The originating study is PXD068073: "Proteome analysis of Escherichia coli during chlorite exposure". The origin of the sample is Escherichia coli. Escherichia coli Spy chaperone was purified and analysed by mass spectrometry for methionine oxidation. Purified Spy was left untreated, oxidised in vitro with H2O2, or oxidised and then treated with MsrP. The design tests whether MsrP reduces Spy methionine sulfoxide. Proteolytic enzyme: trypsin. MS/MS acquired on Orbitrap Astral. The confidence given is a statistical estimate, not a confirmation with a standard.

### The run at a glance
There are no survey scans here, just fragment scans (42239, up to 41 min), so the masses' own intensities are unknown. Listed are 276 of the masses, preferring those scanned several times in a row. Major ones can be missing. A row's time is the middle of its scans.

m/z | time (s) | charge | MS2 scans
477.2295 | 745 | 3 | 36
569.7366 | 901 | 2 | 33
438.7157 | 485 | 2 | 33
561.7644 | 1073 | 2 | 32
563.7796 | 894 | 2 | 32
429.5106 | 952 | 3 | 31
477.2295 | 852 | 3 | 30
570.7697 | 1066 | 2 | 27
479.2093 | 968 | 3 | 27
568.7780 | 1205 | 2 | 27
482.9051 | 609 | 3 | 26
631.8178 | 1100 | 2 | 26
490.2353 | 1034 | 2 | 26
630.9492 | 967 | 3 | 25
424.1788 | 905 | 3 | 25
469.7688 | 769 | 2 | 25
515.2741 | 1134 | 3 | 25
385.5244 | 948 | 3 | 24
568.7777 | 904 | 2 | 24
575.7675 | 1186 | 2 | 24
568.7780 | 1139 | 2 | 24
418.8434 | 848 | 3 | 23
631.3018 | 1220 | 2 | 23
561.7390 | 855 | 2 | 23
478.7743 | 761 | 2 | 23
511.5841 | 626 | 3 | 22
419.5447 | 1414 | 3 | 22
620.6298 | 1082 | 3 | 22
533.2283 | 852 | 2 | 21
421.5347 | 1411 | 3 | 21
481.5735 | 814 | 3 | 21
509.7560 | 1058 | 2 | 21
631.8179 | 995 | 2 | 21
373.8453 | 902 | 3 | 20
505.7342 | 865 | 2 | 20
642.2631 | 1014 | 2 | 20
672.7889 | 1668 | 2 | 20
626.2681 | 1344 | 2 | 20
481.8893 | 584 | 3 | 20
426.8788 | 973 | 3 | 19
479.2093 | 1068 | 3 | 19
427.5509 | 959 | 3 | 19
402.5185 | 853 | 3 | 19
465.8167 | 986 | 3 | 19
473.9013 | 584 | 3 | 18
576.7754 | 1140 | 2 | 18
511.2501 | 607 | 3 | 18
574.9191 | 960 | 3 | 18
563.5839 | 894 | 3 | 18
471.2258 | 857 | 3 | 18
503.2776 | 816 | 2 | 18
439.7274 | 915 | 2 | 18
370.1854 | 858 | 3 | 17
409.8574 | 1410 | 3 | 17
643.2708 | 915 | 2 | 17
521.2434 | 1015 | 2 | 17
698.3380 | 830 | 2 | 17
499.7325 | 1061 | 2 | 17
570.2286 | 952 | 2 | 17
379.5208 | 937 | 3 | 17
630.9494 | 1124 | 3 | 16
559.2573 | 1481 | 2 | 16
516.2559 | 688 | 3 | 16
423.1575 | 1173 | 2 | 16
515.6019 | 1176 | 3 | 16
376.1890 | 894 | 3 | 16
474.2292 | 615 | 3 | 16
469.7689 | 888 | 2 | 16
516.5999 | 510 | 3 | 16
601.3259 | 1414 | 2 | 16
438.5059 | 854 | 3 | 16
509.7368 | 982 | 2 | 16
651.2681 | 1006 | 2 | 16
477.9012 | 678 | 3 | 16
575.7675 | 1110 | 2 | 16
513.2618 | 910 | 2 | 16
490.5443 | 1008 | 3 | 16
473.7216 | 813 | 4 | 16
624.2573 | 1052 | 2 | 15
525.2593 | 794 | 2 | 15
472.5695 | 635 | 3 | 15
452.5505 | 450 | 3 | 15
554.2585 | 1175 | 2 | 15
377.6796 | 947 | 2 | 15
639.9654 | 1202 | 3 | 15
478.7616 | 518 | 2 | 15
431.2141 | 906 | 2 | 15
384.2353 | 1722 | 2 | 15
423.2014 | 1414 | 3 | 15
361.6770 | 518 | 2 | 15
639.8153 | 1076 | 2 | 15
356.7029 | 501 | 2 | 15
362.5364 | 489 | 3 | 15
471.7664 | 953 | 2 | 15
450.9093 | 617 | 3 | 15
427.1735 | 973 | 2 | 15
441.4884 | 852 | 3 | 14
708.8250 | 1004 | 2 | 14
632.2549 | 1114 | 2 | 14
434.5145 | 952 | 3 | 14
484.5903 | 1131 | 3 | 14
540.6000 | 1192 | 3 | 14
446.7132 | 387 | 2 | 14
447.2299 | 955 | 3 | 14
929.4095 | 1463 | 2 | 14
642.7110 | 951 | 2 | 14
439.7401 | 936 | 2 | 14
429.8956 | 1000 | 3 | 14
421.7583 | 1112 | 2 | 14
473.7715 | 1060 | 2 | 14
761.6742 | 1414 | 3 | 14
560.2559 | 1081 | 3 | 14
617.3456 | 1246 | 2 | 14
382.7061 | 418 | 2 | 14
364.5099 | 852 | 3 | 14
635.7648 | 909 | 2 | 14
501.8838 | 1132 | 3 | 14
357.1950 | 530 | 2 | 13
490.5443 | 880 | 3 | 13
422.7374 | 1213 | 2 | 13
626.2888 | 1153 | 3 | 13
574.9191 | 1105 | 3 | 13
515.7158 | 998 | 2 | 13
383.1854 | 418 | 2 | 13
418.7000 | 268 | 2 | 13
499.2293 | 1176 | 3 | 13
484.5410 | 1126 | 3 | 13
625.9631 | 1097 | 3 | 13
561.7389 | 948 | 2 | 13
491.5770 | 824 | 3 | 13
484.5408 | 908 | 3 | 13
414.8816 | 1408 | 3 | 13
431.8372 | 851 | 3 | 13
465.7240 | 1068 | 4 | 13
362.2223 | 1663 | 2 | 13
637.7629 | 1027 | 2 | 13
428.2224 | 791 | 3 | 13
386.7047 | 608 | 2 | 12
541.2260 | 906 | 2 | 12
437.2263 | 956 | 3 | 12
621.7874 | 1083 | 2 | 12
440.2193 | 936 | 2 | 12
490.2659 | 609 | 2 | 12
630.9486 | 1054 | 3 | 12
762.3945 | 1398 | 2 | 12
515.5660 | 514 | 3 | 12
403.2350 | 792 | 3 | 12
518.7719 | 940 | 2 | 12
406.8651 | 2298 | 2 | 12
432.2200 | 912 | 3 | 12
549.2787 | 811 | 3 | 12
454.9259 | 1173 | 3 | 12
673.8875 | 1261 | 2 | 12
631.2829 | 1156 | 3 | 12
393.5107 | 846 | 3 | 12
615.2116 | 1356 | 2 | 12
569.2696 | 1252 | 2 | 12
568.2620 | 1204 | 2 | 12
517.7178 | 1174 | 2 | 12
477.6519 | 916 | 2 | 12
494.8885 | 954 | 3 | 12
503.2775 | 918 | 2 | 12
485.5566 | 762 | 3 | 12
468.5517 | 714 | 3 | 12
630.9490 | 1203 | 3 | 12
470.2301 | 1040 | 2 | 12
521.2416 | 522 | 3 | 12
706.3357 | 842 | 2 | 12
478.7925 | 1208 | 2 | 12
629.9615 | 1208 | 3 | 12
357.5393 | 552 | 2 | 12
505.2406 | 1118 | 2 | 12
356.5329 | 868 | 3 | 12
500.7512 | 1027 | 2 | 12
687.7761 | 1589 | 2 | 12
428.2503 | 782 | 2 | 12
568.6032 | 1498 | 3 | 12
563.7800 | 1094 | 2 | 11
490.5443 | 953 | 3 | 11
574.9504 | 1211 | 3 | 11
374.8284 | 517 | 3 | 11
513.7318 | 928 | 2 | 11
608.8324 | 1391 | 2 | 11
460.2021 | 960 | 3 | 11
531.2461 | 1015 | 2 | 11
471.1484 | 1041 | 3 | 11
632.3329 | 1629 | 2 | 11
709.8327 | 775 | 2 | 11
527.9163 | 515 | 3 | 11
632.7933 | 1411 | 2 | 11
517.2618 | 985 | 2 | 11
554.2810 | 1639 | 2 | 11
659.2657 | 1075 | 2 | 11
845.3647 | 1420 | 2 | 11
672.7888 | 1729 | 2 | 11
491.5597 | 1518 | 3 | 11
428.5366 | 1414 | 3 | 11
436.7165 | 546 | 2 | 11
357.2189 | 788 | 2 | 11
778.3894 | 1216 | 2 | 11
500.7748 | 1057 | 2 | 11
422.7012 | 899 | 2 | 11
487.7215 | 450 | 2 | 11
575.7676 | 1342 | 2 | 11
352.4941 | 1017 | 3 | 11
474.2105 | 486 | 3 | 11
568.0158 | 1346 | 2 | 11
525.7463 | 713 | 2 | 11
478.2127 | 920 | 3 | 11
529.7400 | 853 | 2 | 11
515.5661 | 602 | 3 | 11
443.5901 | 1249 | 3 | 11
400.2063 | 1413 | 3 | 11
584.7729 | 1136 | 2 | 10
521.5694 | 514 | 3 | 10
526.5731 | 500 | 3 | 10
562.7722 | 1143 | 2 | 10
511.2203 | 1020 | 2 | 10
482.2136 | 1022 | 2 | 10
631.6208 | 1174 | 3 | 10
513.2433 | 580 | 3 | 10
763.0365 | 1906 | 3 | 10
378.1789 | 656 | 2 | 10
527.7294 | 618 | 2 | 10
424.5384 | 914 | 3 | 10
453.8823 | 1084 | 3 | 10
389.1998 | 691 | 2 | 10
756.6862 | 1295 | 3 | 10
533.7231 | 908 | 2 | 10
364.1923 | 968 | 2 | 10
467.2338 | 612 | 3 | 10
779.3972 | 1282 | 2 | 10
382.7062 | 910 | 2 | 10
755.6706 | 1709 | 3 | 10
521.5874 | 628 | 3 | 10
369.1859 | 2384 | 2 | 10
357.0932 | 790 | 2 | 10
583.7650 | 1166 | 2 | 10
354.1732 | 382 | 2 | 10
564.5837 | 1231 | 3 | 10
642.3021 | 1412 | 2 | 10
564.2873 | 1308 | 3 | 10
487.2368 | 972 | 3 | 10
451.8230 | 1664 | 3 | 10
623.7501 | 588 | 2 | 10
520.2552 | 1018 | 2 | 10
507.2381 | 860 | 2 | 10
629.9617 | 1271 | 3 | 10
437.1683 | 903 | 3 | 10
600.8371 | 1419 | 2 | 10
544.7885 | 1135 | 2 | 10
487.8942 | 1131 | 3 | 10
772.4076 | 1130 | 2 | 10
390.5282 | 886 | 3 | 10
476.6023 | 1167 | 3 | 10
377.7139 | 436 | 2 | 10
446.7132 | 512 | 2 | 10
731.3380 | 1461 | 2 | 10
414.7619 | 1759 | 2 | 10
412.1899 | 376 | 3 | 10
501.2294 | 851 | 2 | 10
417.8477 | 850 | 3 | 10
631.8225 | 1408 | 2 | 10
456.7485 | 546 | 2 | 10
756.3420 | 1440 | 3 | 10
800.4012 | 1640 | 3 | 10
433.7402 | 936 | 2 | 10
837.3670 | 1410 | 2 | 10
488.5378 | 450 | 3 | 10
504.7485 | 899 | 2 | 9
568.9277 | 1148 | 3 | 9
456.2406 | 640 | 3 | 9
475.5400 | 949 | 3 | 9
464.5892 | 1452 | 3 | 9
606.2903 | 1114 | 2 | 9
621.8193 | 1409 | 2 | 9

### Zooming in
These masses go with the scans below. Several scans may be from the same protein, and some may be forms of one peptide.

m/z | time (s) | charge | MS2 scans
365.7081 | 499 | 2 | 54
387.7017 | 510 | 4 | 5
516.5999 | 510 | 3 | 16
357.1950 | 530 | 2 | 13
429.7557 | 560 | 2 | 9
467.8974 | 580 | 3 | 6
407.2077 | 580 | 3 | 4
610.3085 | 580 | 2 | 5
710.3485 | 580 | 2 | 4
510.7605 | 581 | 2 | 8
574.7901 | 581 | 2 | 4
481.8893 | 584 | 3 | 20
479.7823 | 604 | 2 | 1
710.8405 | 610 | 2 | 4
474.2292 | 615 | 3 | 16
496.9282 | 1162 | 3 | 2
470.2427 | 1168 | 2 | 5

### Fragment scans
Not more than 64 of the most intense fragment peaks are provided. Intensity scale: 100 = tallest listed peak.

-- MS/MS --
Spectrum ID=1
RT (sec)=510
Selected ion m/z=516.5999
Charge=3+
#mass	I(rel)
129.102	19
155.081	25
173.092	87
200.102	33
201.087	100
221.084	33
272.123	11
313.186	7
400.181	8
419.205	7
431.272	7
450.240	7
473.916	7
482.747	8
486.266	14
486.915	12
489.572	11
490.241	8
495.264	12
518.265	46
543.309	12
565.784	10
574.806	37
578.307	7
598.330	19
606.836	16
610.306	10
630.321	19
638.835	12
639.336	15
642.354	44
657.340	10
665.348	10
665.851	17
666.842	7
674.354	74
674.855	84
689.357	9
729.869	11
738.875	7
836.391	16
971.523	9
Call: AEAQIAKM[+15.9949]EEQRK
Match confidence: near certain
Protein: Periplasmic chaperone Spy (spy, P77754)
Matched peaks: 431.272 y3, 689.357 y5, 836.391 y6, 482.747 y7^2, 518.265 y8^2, 574.806 y9^2, 638.835 y10^2, 674.354 y11^2, 738.875 y12^2, 201.087 b2, 272.123 b3, 400.181 b4, 129.102 y1-H2O, 971.523 y8-CH4SO, 486.266 y8-CH4SO^2, 606.836 y10-CH4SO^2, 630.321 y10-NH3^2, 642.354 y11-CH4SO^2, 665.348 y11-H2O^2, 729.869 y12-H2O^2, 173.092 a2, 495.264 prec-CH4SO^3, 200.102 internal AQ, 313.186 internal AQI, 639.336 y10^2 isotope, 665.851 y11-H2O^2 isotope, 674.855 y11^2 isotope

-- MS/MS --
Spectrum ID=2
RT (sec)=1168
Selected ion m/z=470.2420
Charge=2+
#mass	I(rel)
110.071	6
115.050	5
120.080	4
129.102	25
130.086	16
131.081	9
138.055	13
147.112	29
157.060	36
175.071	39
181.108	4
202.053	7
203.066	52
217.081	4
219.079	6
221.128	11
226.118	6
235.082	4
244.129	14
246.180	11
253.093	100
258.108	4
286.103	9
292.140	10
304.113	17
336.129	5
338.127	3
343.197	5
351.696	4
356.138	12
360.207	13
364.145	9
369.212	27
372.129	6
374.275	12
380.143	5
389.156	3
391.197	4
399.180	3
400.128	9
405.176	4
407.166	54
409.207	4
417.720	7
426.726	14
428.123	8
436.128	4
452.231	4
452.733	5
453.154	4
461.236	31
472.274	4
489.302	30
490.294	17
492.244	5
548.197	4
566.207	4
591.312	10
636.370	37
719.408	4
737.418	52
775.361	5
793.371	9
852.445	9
Call: SDTFDKVK
Match confidence: near certain
Protein: Periplasmic chaperone Spy (spy, P77754)
Matched peaks: 147.112 y1, 246.180 y2, 374.275 y3, 489.302 y4, 636.370 y5, 737.418 y6, 369.212 y6^2, 852.445 y7, 426.726 y7^2, 203.066 b2, 304.113 b3, 566.207 b5, 793.371 b7, 129.102 y1-H2O, 130.086 y1-NH3, 472.274 y4-NH3, 719.408 y6-H2O, 360.207 y6-H2O^2, 417.720 y7-H2O^2, 286.103 b3-H2O, 548.197 b5-H2O, 775.361 b7-H2O, 175.071 a2, 461.236 prec-H2O^2, 217.081 internal DT, 244.129 internal DK, 343.197 internal DKV, 391.197 internal FDK, 492.244 internal TFDK, 120.080 imm(F)

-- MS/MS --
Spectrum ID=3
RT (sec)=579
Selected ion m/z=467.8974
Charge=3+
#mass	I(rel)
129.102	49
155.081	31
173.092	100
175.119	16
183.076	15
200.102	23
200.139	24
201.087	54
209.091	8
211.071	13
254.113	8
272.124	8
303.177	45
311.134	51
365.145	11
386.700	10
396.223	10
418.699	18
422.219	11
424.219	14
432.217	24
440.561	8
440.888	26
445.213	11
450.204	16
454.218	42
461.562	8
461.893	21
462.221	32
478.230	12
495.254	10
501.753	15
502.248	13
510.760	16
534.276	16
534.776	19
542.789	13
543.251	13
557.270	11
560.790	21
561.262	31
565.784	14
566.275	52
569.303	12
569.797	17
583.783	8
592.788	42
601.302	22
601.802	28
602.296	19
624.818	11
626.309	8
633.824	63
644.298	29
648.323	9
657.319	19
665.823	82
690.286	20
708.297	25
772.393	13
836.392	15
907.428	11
Call: no reliable match

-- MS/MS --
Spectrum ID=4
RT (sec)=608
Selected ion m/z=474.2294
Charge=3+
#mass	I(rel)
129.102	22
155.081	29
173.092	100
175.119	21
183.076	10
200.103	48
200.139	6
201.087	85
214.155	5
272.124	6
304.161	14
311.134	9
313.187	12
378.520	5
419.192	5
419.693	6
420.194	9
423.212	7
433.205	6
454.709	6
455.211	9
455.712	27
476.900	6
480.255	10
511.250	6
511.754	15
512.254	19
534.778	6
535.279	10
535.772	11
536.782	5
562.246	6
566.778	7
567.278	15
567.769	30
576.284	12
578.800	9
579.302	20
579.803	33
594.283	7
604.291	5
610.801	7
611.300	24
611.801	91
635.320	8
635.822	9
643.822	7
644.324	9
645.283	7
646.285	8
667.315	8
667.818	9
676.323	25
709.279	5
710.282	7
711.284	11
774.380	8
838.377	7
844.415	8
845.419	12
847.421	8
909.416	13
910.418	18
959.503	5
Against scan 1, the neutral mass is about 127.11 Da lighter. Recurring here: scan 1's b2 and b3. Shifted by that mass, divided by the ion's charge: scan 1's y3 to 304.161 (y2 here), y5 to 562.246 (y4 here), y6 to 709.279 (y5 here), y7^2 to 419.192 (y6^2 here), y8^2 to 454.709 (y7^2 here).
Call: AEAQIAKM[+15.9949]EEQ[+0.9840]R
Match confidence: near certain
Protein: Periplasmic chaperone Spy (spy, P77754)
Matched peaks: 175.119 y1, 304.161 y2, 433.205 y3, 562.246 y4, 709.279 y5, 419.192 y6^2, 454.709 y7^2, 511.250 y8^2, 610.801 y10^2, 201.087 b2, 272.124 b3, 645.283 y5-CH4SO, 844.415 y7-CH4SO, 578.800 y10-CH4SO^2, 183.076 b2-H2O, 567.278 b6-NH3, 173.092 a2, 313.187 internal AQI

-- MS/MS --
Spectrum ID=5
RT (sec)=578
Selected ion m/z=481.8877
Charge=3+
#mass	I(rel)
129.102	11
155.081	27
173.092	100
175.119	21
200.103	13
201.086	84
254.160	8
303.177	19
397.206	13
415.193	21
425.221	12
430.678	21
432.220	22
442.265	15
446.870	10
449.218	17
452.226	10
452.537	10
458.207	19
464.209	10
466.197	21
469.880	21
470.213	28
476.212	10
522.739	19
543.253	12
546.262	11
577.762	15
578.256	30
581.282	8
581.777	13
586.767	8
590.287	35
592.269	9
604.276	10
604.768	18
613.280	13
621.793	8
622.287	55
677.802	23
Compared with scan 4, this peptide measures about 22.97 Da heavier. Shared peaks include that scan's b2 and y1. Shifted by that mass, divided by the ion's charge: that scan's y6^2 to 430.678, y7^2 to 466.197, y8^2 to 522.739, y10^2 to 622.287.
Call: AEAQIAKM[+15.9949]EEQR, carrying an aluminium ion in place of three protons (+23.958 Da) at an undetermined site
Match confidence: very likely
Protein: Periplasmic chaperone Spy (spy, P77754)
Matched peaks: 175.119 y1, 303.177 y2, 432.220 y3, 430.678 y6^2, 466.197 y7^2, 522.739 y8^2, 586.767 y9^2, 622.287 y10^2, 458.207 y11^3, 201.086 b2, 415.193 y3-NH3, 577.762 y9-H2O^2, 578.256 y9-NH3^2, 590.287 y10-CH4SO^2, 613.280 y10-H2O^2, 677.802 y11-H2O^2, 173.092 a2, 476.212 prec-NH3^3, 200.103 internal AQ

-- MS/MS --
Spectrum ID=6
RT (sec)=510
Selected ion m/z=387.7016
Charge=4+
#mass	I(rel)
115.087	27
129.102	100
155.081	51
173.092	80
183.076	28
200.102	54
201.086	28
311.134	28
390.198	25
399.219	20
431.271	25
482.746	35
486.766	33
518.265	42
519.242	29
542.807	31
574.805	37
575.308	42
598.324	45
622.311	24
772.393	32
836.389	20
The same neutral mass as scan 1, in a different charge state and at about the same time. Shared peaks include scan 1's b2, y3, y6, y7^2, y8^2 and y9^2.
Call: AEAQIAKM[+15.9949]EEQRK
Match confidence: near certain
Protein: Periplasmic chaperone Spy (spy, P77754)
Matched peaks: 431.271 y3, 836.389 y6, 482.746 y7^2, 518.265 y8^2, 574.805 y9^2, 201.086 b2, 129.102 y1-H2O, 772.393 y6-CH4SO, 542.807 y9-CH4SO^2, 183.076 b2-H2O, 173.092 a2, 575.308 y9^2 isotope

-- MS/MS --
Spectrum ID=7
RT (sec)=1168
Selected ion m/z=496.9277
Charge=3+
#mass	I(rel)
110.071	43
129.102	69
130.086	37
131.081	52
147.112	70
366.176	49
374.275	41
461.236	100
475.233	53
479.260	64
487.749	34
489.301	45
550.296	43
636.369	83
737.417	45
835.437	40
Against scan 2, this peptide measures about 549.29 Da heavier. Shared peaks include scan 2's y1, y3, y4, y5 and y6.
Call: HDIIASDTFDKVK
Match confidence: near certain
Protein: Periplasmic chaperone Spy (spy, P77754)
Matched peaks: 147.112 y1, 374.275 y3, 489.301 y4, 636.369 y5, 737.417 y6, 366.176 b3, 479.260 b4, 550.296 b5, 129.102 y1-H2O, 130.086 y1-NH3, 461.236 y8-H2O^2, 110.071 imm(H)

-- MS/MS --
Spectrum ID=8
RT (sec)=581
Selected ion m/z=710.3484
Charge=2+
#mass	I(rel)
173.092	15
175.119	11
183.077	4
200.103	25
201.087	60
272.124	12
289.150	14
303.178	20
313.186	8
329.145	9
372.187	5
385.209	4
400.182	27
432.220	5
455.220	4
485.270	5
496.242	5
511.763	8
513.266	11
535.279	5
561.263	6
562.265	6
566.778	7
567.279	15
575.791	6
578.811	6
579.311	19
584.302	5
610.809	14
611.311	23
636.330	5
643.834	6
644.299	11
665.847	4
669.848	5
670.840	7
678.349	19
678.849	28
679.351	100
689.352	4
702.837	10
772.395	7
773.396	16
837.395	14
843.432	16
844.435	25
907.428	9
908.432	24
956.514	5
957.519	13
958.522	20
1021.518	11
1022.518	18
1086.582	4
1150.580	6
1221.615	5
Compared with scan 4, this peptide measures about 0.98 Da lighter. The peaks in common include that scan's b2, b3 and y1. Shifted by that mass: that scan's y2 to 303.178, y3 to 432.220, y4 to 561.263.
Call: AEAQIAKM[+15.9949]EEQR
Match confidence: near certain
Protein: Periplasmic chaperone Spy (spy, P77754)
Matched peaks: 175.119 y1, 303.178 y2, 432.220 y3, 561.263 y4, 907.428 y7, 201.087 b2, 272.124 b3, 400.182 b4, 513.266 b5, 584.302 b6, 644.299 y5-CH4SO, 772.395 y6-CH4SO, 843.432 y7-CH4SO, 956.514 y8-CH4SO, 183.077 b2-H2O, 496.242 b5-NH3, 567.279 b6-NH3, 173.092 a2, 372.187 a4, 485.270 a5, 678.349 prec-CH4SO^2, 313.186 internal AQI, 329.145 internal EAQ, 678.849 prec-CH4SO^2 isotope

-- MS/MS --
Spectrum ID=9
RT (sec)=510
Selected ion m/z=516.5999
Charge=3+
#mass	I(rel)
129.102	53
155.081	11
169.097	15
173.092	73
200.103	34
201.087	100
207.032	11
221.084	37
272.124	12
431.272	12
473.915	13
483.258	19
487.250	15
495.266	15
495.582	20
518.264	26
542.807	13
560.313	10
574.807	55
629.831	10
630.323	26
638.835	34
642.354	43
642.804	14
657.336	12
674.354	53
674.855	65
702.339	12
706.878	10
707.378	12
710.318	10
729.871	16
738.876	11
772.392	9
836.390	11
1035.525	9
Same precursor as scan 1 and at about the same time. Recurring here: scan 1's b3, y3, y6, y8^2, y9^2, y10^2, y11^2 and y12^2.
Call: AEAQIAKM[+15.9949]EEQRK
Match confidence: near certain
Protein: Periplasmic chaperone Spy (spy, P77754)
Matched peaks: 431.272 y3, 560.313 y4, 836.390 y6, 1035.525 y8, 518.264 y8^2, 574.807 y9^2, 638.835 y10^2, 674.354 y11^2, 738.876 y12^2, 201.087 b2, 272.124 b3, 129.102 y1-H2O, 772.392 y6-CH4SO, 542.807 y9-CH4SO^2, 629.831 y10-H2O^2, 630.323 y10-NH3^2, 642.354 y11-CH4SO^2, 706.878 y12-CH4SO^2, 729.871 y12-H2O^2, 173.092 a2, 495.266 prec-CH4SO^3, 200.103 internal AQ, 674.855 y11^2 isotope, 707.378 y12-CH4SO^2 isotope

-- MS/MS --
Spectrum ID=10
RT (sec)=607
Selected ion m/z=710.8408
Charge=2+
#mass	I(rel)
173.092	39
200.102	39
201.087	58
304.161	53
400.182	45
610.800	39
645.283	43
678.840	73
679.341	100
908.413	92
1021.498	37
The same neutral mass as scan 4, at another charge and at about the same time. The peaks in common include scan 4's b2, y2 and y10^2.
Call: AEAQIAKM[+15.9949]EEQ[+0.9840]R
Match confidence: very likely
Protein: Periplasmic chaperone Spy (spy, P77754)
Matched peaks: 304.161 y2, 908.413 y7, 1021.498 y8, 610.800 y10^2, 201.087 b2, 400.182 b4, 645.283 y5-CH4SO, 173.092 a2, 678.840 prec-CH4SO^2, 200.102 internal AQ, 679.341 prec-CH4SO^2 isotope

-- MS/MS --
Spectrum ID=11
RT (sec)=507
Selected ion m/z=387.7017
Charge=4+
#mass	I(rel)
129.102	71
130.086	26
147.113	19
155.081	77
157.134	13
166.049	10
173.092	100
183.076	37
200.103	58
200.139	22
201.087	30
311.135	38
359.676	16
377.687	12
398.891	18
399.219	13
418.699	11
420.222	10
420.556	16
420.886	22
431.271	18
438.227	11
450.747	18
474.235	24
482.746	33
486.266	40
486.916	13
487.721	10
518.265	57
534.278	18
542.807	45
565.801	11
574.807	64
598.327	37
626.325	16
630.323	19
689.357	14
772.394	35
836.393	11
Same neutral mass as scan 1, in a different charge state and at about the same time. Recurring here: that scan's b2, y3, y5, y6, y7^2, y8^2 and y9^2.
Call: AEAQIAKM[+15.9949]EEQRK
Match confidence: near certain
Protein: Periplasmic chaperone Spy (spy, P77754)
Matched peaks: 147.113 y1, 431.271 y3, 689.357 y5, 836.393 y6, 418.699 y6^2, 482.746 y7^2, 518.265 y8^2, 574.807 y9^2, 201.087 b2, 129.102 y1-H2O, 130.086 y1-NH3, 772.394 y6-CH4SO, 450.747 y7-CH4SO^2, 474.235 y7-NH3^2, 486.266 y8-CH4SO^2, 542.807 y9-CH4SO^2, 565.801 y9-H2O^2, 630.323 y10-NH3^2, 183.076 b2-H2O, 173.092 a2, 200.103 internal AQ, 200.139 internal AK

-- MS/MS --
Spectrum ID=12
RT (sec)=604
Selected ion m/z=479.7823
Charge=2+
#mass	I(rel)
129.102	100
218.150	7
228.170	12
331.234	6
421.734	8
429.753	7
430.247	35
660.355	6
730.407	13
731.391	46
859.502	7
Call: VKAEAQ[+0.9840]IAK
Match confidence: very likely
Protein: Periplasmic chaperone Spy (spy, P77754)
Matched peaks: 218.150 y2, 331.234 y3, 660.355 y6, 731.391 y7, 430.247 y8^2, 228.170 b2, 129.102 y1-H2O, 421.734 y8-NH3^2

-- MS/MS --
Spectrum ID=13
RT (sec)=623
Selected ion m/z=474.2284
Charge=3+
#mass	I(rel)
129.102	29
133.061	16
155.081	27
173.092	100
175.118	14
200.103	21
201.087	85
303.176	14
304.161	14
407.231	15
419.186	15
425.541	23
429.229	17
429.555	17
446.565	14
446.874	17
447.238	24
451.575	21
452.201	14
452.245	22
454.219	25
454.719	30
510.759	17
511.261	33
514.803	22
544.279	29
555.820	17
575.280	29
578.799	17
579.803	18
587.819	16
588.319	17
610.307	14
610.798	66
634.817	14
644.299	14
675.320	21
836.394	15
Same precursor as scan 4 and at about the same time. A modification may sit on another residue here, which would move the fragments between the two sites. Recurring here: scan 4's b2, y1 and y10^2.
Call: AEAQ[+0.9840]IAKM[+15.9949]EEQR
Match confidence: very likely
Protein: Periplasmic chaperone Spy (spy, P77754)
Matched peaks: 175.118 y1, 303.176 y2, 836.394 y6, 454.219 y7^2, 510.759 y8^2, 575.280 y9^2, 610.798 y10^2, 675.320 y11^2, 201.087 b2, 644.299 y5-CH4SO, 578.799 y10-CH4SO^2, 173.092 a2

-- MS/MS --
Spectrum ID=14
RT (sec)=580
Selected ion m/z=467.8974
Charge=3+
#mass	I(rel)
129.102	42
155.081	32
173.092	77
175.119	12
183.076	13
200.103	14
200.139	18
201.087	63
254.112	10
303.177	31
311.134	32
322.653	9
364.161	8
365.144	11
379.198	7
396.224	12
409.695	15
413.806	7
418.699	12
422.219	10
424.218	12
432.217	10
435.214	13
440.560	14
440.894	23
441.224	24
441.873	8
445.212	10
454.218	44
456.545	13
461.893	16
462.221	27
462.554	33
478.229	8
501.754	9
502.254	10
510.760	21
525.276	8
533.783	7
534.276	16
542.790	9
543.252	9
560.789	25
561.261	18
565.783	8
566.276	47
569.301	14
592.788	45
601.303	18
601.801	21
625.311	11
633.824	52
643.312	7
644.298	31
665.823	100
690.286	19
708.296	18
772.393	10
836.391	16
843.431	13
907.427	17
Call: unassigned

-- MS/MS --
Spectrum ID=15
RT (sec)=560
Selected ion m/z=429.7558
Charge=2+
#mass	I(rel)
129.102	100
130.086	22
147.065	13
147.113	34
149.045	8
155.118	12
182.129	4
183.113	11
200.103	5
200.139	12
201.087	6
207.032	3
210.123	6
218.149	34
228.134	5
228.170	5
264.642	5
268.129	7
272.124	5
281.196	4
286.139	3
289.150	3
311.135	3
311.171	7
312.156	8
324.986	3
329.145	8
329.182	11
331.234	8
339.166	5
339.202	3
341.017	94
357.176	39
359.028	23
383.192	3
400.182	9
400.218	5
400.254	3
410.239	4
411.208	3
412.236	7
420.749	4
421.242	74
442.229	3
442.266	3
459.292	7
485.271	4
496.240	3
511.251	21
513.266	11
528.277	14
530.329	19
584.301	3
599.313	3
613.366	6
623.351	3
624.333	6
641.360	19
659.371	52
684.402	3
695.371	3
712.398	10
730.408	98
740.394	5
Call: KAEAQIAK
Match confidence: near certain
Protein: Periplasmic chaperone Spy (spy, P77754)
Matched peaks: 147.113 y1, 218.149 y2, 331.234 y3, 459.292 y4, 530.329 y5, 659.371 y6, 730.408 y7, 200.139 b2, 329.182 b3, 400.218 b4, 528.277 b5, 264.642 b5^2, 641.360 b6, 712.398 b7, 129.102 y1-H2O, 130.086 y1-NH3, 442.266 y4-NH3, 182.129 b2-H2O, 183.113 b2-NH3, 311.171 b3-H2O, 312.156 b3-NH3, 383.192 b4-NH3, 511.251 b5-NH3, 623.351 b6-H2O, 624.333 b6-NH3, 695.371 b7-NH3, 613.366 a6, 684.402 a7, 420.749 prec-H2O^2, 421.242 prec-NH3^2, 200.103 internal AQ, 201.087 internal AE, 272.124 internal AEA, 311.135 internal EAQ-H2O, 329.145 internal EAQ, 400.182 internal AEAQ, 442.229 internal EAQI

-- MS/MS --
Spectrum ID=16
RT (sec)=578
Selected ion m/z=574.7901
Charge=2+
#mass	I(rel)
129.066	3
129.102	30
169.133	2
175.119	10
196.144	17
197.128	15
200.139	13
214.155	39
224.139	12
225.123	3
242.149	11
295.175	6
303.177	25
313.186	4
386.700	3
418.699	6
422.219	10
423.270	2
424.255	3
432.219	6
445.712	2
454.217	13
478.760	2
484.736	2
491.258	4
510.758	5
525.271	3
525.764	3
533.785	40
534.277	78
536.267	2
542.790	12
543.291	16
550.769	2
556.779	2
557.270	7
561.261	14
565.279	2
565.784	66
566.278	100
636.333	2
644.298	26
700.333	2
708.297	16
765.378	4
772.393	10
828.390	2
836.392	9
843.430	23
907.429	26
Relative to scan 8, the neutral mass is about 271.12 Da lighter. The peaks in common include that scan's y1, y2, y3, y4 and y7. Moved by the same mass: that scan's b5 to 242.149 (b2 here), b6 to 313.186 (b3 here).
Call: QIAKM[+15.9949]EEQR
Match confidence: near certain
Protein: Periplasmic chaperone Spy (spy, P77754)
Matched peaks: 175.119 y1, 303.177 y2, 432.219 y3, 561.261 y4, 708.297 y5, 836.392 y6, 418.699 y6^2, 907.429 y7, 454.217 y7^2, 510.758 y8^2, 242.149 b2, 313.186 b3, 644.298 y5-CH4SO, 772.393 y6-CH4SO, 386.700 y6-CH4SO^2, 843.430 y7-CH4SO, 422.219 y7-CH4SO^2, 478.760 y8-CH4SO^2, 224.139 b2-H2O, 225.123 b2-NH3, 295.175 b3-H2O, 423.270 b4-H2O, 424.255 b4-NH3, 700.333 b6-NH3, 828.390 b7-H2O, 214.155 a2, 542.790 prec-CH4SO^2, 565.784 prec-H2O^2, 566.278 prec-NH3^2, 200.139 internal AK, 543.291 prec-CH4SO^2 isotope

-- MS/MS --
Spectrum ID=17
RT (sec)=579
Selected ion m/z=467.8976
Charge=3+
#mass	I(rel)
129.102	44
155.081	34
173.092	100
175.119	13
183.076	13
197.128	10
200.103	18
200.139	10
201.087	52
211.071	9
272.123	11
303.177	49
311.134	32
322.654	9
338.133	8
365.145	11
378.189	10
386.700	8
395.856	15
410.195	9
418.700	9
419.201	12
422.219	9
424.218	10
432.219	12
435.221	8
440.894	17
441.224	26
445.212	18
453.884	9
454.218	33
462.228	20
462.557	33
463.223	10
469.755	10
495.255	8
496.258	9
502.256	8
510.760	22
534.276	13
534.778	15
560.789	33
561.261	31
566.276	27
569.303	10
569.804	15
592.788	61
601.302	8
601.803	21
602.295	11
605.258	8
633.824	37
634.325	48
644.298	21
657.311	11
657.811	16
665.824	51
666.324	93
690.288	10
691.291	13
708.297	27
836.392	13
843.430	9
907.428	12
Call: no confident match

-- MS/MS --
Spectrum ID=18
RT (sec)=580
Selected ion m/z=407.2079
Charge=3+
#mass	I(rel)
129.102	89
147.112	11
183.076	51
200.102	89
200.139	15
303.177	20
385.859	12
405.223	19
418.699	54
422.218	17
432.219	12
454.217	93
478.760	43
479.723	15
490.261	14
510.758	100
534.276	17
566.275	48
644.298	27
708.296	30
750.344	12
Against scan 16, this peptide measures about 71.04 Da heavier. The peaks in common include that scan's y2, y3, y5, y6^2, y7^2 and y8^2.
Call: AQIAKM[+15.9949]EEQR
Match confidence: near certain
Protein: Periplasmic chaperone Spy (spy, P77754)
Matched peaks: 303.177 y2, 432.219 y3, 708.296 y5, 418.699 y6^2, 454.217 y7^2, 510.758 y8^2, 200.102 b2, 644.298 y5-CH4SO, 422.218 y7-CH4SO^2, 478.760 y8-CH4SO^2, 566.275 y9-NH3^2, 183.076 b2-NH3, 200.139 internal AK

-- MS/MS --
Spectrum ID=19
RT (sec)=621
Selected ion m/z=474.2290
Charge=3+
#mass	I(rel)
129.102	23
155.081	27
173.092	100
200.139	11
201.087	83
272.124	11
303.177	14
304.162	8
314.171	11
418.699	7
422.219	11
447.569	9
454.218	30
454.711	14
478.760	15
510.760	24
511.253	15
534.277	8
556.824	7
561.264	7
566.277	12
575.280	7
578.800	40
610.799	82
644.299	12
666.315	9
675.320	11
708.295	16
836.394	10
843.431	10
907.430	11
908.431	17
The same precursor as scan 4 and at about the same time. A modification may sit on another residue here, which would move the fragments between the two sites. The peaks in common include that scan's b2, b3 and y10^2.
Call: AEAQ[+0.9840]IAKM[+15.9949]EEQR
Match confidence: near certain
Protein: Periplasmic chaperone Spy (spy, P77754)
Matched peaks: 303.177 y2, 561.264 y4, 708.295 y5, 836.394 y6, 418.699 y6^2, 907.430 y7, 454.218 y7^2, 510.760 y8^2, 575.280 y9^2, 610.799 y10^2, 675.320 y11^2, 201.087 b2, 272.124 b3, 644.299 y5-CH4SO, 843.431 y7-CH4SO, 422.219 y7-CH4SO^2, 478.760 y8-CH4SO^2, 566.277 y9-H2O^2, 578.800 y10-CH4SO^2, 666.315 y11-H2O^2, 173.092 a2, 200.139 internal AK, 314.171 internal AQ[+0.9840]I

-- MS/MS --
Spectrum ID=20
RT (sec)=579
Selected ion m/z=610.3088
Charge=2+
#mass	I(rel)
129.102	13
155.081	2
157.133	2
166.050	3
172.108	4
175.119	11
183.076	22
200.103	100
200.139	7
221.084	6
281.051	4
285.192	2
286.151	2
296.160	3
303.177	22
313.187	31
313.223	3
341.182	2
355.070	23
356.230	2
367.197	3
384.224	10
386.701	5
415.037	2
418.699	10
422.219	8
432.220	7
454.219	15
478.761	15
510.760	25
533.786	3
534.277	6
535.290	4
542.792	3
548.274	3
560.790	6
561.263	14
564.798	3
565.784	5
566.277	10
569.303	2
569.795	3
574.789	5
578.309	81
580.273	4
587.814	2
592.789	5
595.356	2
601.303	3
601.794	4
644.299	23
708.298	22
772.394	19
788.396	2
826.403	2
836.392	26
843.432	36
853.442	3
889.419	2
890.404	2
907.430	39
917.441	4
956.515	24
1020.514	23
The same neutral mass as scan 18, at another charge and at about the same time. Recurring here: that scan's b2, y2, y3, y5, y6^2, y7^2 and y8^2.
Call: AQIAKM[+15.9949]EEQR
Match confidence: near certain
Protein: Periplasmic chaperone Spy (spy, P77754)
Matched peaks: 175.119 y1, 303.177 y2, 432.220 y3, 561.263 y4, 708.298 y5, 836.392 y6, 418.699 y6^2, 907.430 y7, 454.219 y7^2, 1020.514 y8, 510.760 y8^2, 574.789 y9^2, 200.103 b2, 313.187 b3, 384.224 b4, 788.396 b7, 917.441 b8, 286.151 y2-NH3, 644.299 y5-CH4SO, 772.394 y6-CH4SO, 386.701 y6-CH4SO^2, 843.432 y7-CH4SO, 889.419 y7-H2O, 890.404 y7-NH3, 422.219 y7-CH4SO^2, 956.515 y8-CH4SO, 478.761 y8-CH4SO^2, 542.792 y9-CH4SO^2, 565.784 y9-H2O^2, 566.277 y9-NH3^2, 183.076 b2-NH3, 296.160 b3-NH3, 367.197 b4-NH3, 595.356 b6-CH4SO, 853.442 b8-CH4SO, 172.108 a2, 285.192 a3, 356.230 a4, 578.309 prec-CH4SO^2, 601.303 prec-H2O^2, 601.794 prec-NH3^2, 200.139 internal AK, 313.223 internal IAK

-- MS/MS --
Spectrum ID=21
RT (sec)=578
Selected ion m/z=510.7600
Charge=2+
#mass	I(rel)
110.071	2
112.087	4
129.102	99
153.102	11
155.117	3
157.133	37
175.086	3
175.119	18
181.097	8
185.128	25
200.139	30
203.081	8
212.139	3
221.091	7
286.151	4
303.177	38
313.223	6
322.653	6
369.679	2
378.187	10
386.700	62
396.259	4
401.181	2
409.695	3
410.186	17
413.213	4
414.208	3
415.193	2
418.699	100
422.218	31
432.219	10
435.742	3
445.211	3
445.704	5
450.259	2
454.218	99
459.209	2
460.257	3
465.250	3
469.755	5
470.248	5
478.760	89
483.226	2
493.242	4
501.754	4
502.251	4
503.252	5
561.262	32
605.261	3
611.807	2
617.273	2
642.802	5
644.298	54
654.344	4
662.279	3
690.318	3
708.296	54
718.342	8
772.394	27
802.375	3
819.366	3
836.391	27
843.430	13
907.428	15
Against scan 16, the neutral mass is about 128.06 Da lighter. Recurring here: scan 16's y2, y3, y4, y5, y6, y6^2, y7 and y7^2. Shifted by that mass: that scan's b3 to 185.128 (b2 here).
Call: IAKM[+15.9949]EEQR
Match confidence: near certain
Protein: Periplasmic chaperone Spy (spy, P77754)
Matched peaks: 175.119 y1, 303.177 y2, 432.219 y3, 561.262 y4, 708.296 y5, 836.391 y6, 418.699 y6^2, 907.428 y7, 454.218 y7^2, 185.128 b2, 313.223 b3, 460.257 b4, 718.342 b6, 286.151 y2-NH3, 414.208 y3-H2O, 415.193 y3-NH3, 644.298 y5-CH4SO, 772.394 y6-CH4SO, 819.366 y6-NH3, 386.700 y6-CH4SO^2, 409.695 y6-H2O^2, 410.186 y6-NH3^2, 843.430 y7-CH4SO, 422.218 y7-CH4SO^2, 445.211 y7-H2O^2, 445.704 y7-NH3^2, 396.259 b4-CH4SO, 654.344 b6-CH4SO, 157.133 a2, 478.760 prec-CH4SO^2, 501.754 prec-H2O^2, 502.251 prec-NH3^2, 200.139 internal AK, 112.087 imm(R-NH3)

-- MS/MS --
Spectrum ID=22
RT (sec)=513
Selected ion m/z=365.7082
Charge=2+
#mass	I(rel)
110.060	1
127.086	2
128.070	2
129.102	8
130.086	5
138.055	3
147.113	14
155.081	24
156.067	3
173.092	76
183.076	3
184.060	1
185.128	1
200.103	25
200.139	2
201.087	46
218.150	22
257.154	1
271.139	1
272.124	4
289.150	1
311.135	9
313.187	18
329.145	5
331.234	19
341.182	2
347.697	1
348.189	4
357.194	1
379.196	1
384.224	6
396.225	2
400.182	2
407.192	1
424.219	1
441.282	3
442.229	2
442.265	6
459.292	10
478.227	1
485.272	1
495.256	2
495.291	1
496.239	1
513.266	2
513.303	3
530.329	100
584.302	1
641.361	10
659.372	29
Against scan 15, this peptide measures about 128.10 Da lighter. Shared peaks include that scan's y1, y2, y3, y4, y5 and y6. Shifted by that mass: that scan's b3 to 201.087 (b2 here), b4 to 272.124 (b3 here), b5 to 400.182 (b4 here), b6 to 513.266 (b5 here), b7 to 584.302 (b6 here).
Call: AEAQIAK
Match confidence: near certain
Protein: Periplasmic chaperone Spy (spy, P77754)
Matched peaks: 147.113 y1, 218.150 y2, 331.234 y3, 459.292 y4, 530.329 y5, 659.372 y6, 201.087 b2, 272.124 b3, 400.182 b4, 513.266 b5, 584.302 b6, 129.102 y1-H2O, 130.086 y1-NH3, 200.139 y2-H2O, 441.282 y4-H2O, 442.265 y4-NH3, 513.303 y5-NH3, 257.154 y5-NH3^2, 641.361 y6-H2O, 183.076 b2-H2O, 495.256 b5-H2O, 496.239 b5-NH3, 173.092 a2, 485.272 a5, 357.194 prec-NH3^2, 185.128 internal IA, 200.103 internal AQ, 311.135 internal EAQ-H2O, 313.187 internal AQI, 329.145 internal EAQ, 384.224 internal AQIA, 442.229 internal EAQI

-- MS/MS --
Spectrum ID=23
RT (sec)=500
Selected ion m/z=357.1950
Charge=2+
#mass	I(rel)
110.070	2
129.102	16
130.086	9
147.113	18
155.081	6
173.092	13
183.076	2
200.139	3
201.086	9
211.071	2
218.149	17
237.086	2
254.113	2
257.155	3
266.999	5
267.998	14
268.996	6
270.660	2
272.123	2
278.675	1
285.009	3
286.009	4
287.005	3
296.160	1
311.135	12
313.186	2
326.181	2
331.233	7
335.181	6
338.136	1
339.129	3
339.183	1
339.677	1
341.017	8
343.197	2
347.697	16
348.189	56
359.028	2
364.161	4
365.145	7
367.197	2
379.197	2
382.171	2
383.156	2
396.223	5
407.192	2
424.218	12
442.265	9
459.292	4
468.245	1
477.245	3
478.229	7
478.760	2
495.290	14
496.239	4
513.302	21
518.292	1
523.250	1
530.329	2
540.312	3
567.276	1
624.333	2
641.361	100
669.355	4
Relative to scan 22, this peptide measures about 17.03 Da lighter. Recurring here: scan 22's b2, b3, y1, y2 and y3. Moved by the same mass: that scan's b4 to 383.156, b5 to 496.239, b6 to 567.276, y4 to 442.265, y5 to 513.302.
Call: AEAQ[-17.0265]IAK
Match confidence: likely
Protein: Periplasmic chaperone Spy (spy, P77754), if the peptide is right
Matched peaks: 147.113 y1, 218.149 y2, 331.233 y3, 442.265 y4, 513.302 y5, 257.155 y5^2, 201.086 b2, 272.123 b3, 383.156 b4, 496.239 b5, 567.276 b6, 129.102 y1-H2O, 130.086 y1-NH3, 200.139 y2-H2O, 624.333 y6-H2O, 183.076 b2-H2O, 254.113 b3-H2O, 365.145 b4-H2O, 478.229 b5-H2O, 173.092 a2, 468.245 a5, 348.189 prec-H2O^2, 296.160 internal AQ[-17.0265]I, 367.197 internal AQ[-17.0265]IA

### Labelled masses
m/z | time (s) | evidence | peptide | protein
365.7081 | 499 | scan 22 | AEAQIAK | spy
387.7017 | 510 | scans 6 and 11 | AEAQIAKM[+15.9949]EEQRK | spy
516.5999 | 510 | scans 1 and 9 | AEAQIAKM[+15.9949]EEQRK | spy
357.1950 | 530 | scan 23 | AEAQ[-17.0265]IAK (uncertain) | spy, if the peptide is right
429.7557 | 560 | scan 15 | KAEAQIAK | spy
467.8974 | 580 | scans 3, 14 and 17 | not assigned | -
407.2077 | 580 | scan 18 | AQIAKM[+15.9949]EEQR | spy
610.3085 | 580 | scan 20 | AQIAKM[+15.9949]EEQR | spy
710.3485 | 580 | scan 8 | AEAQIAKM[+15.9949]EEQR | spy
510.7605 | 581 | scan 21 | IAKM[+15.9949]EEQR | spy
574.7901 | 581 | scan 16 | QIAKM[+15.9949]EEQR | spy
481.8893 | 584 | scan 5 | AEAQIAKM[+15.9949]EEQR + an aluminium ion in place of three protons (+23.958 Da) (site open) | spy
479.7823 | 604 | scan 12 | VKAEAQ[+0.9840]IAK | spy
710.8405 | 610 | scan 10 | AEAQIAKM[+15.9949]EEQ[+0.9840]R | spy
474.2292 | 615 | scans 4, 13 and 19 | AEAQIAKM[+15.9949]EEQ[+0.9840]R | spy
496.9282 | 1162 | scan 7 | HDIIASDTFDKVK | spy
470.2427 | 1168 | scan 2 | SDTFDKVK | spy

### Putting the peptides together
- Scans 1, 2, 4, 5, 6, 7, 8, 9, 10, 11, 12, 13, 15, 16, 18, 19, 20, 21 and 22: 10 peptides of Periplasmic chaperone Spy (spy, P77754). These scans cover residues 88-113 of its 161 residues. Scan 23 may belong here too.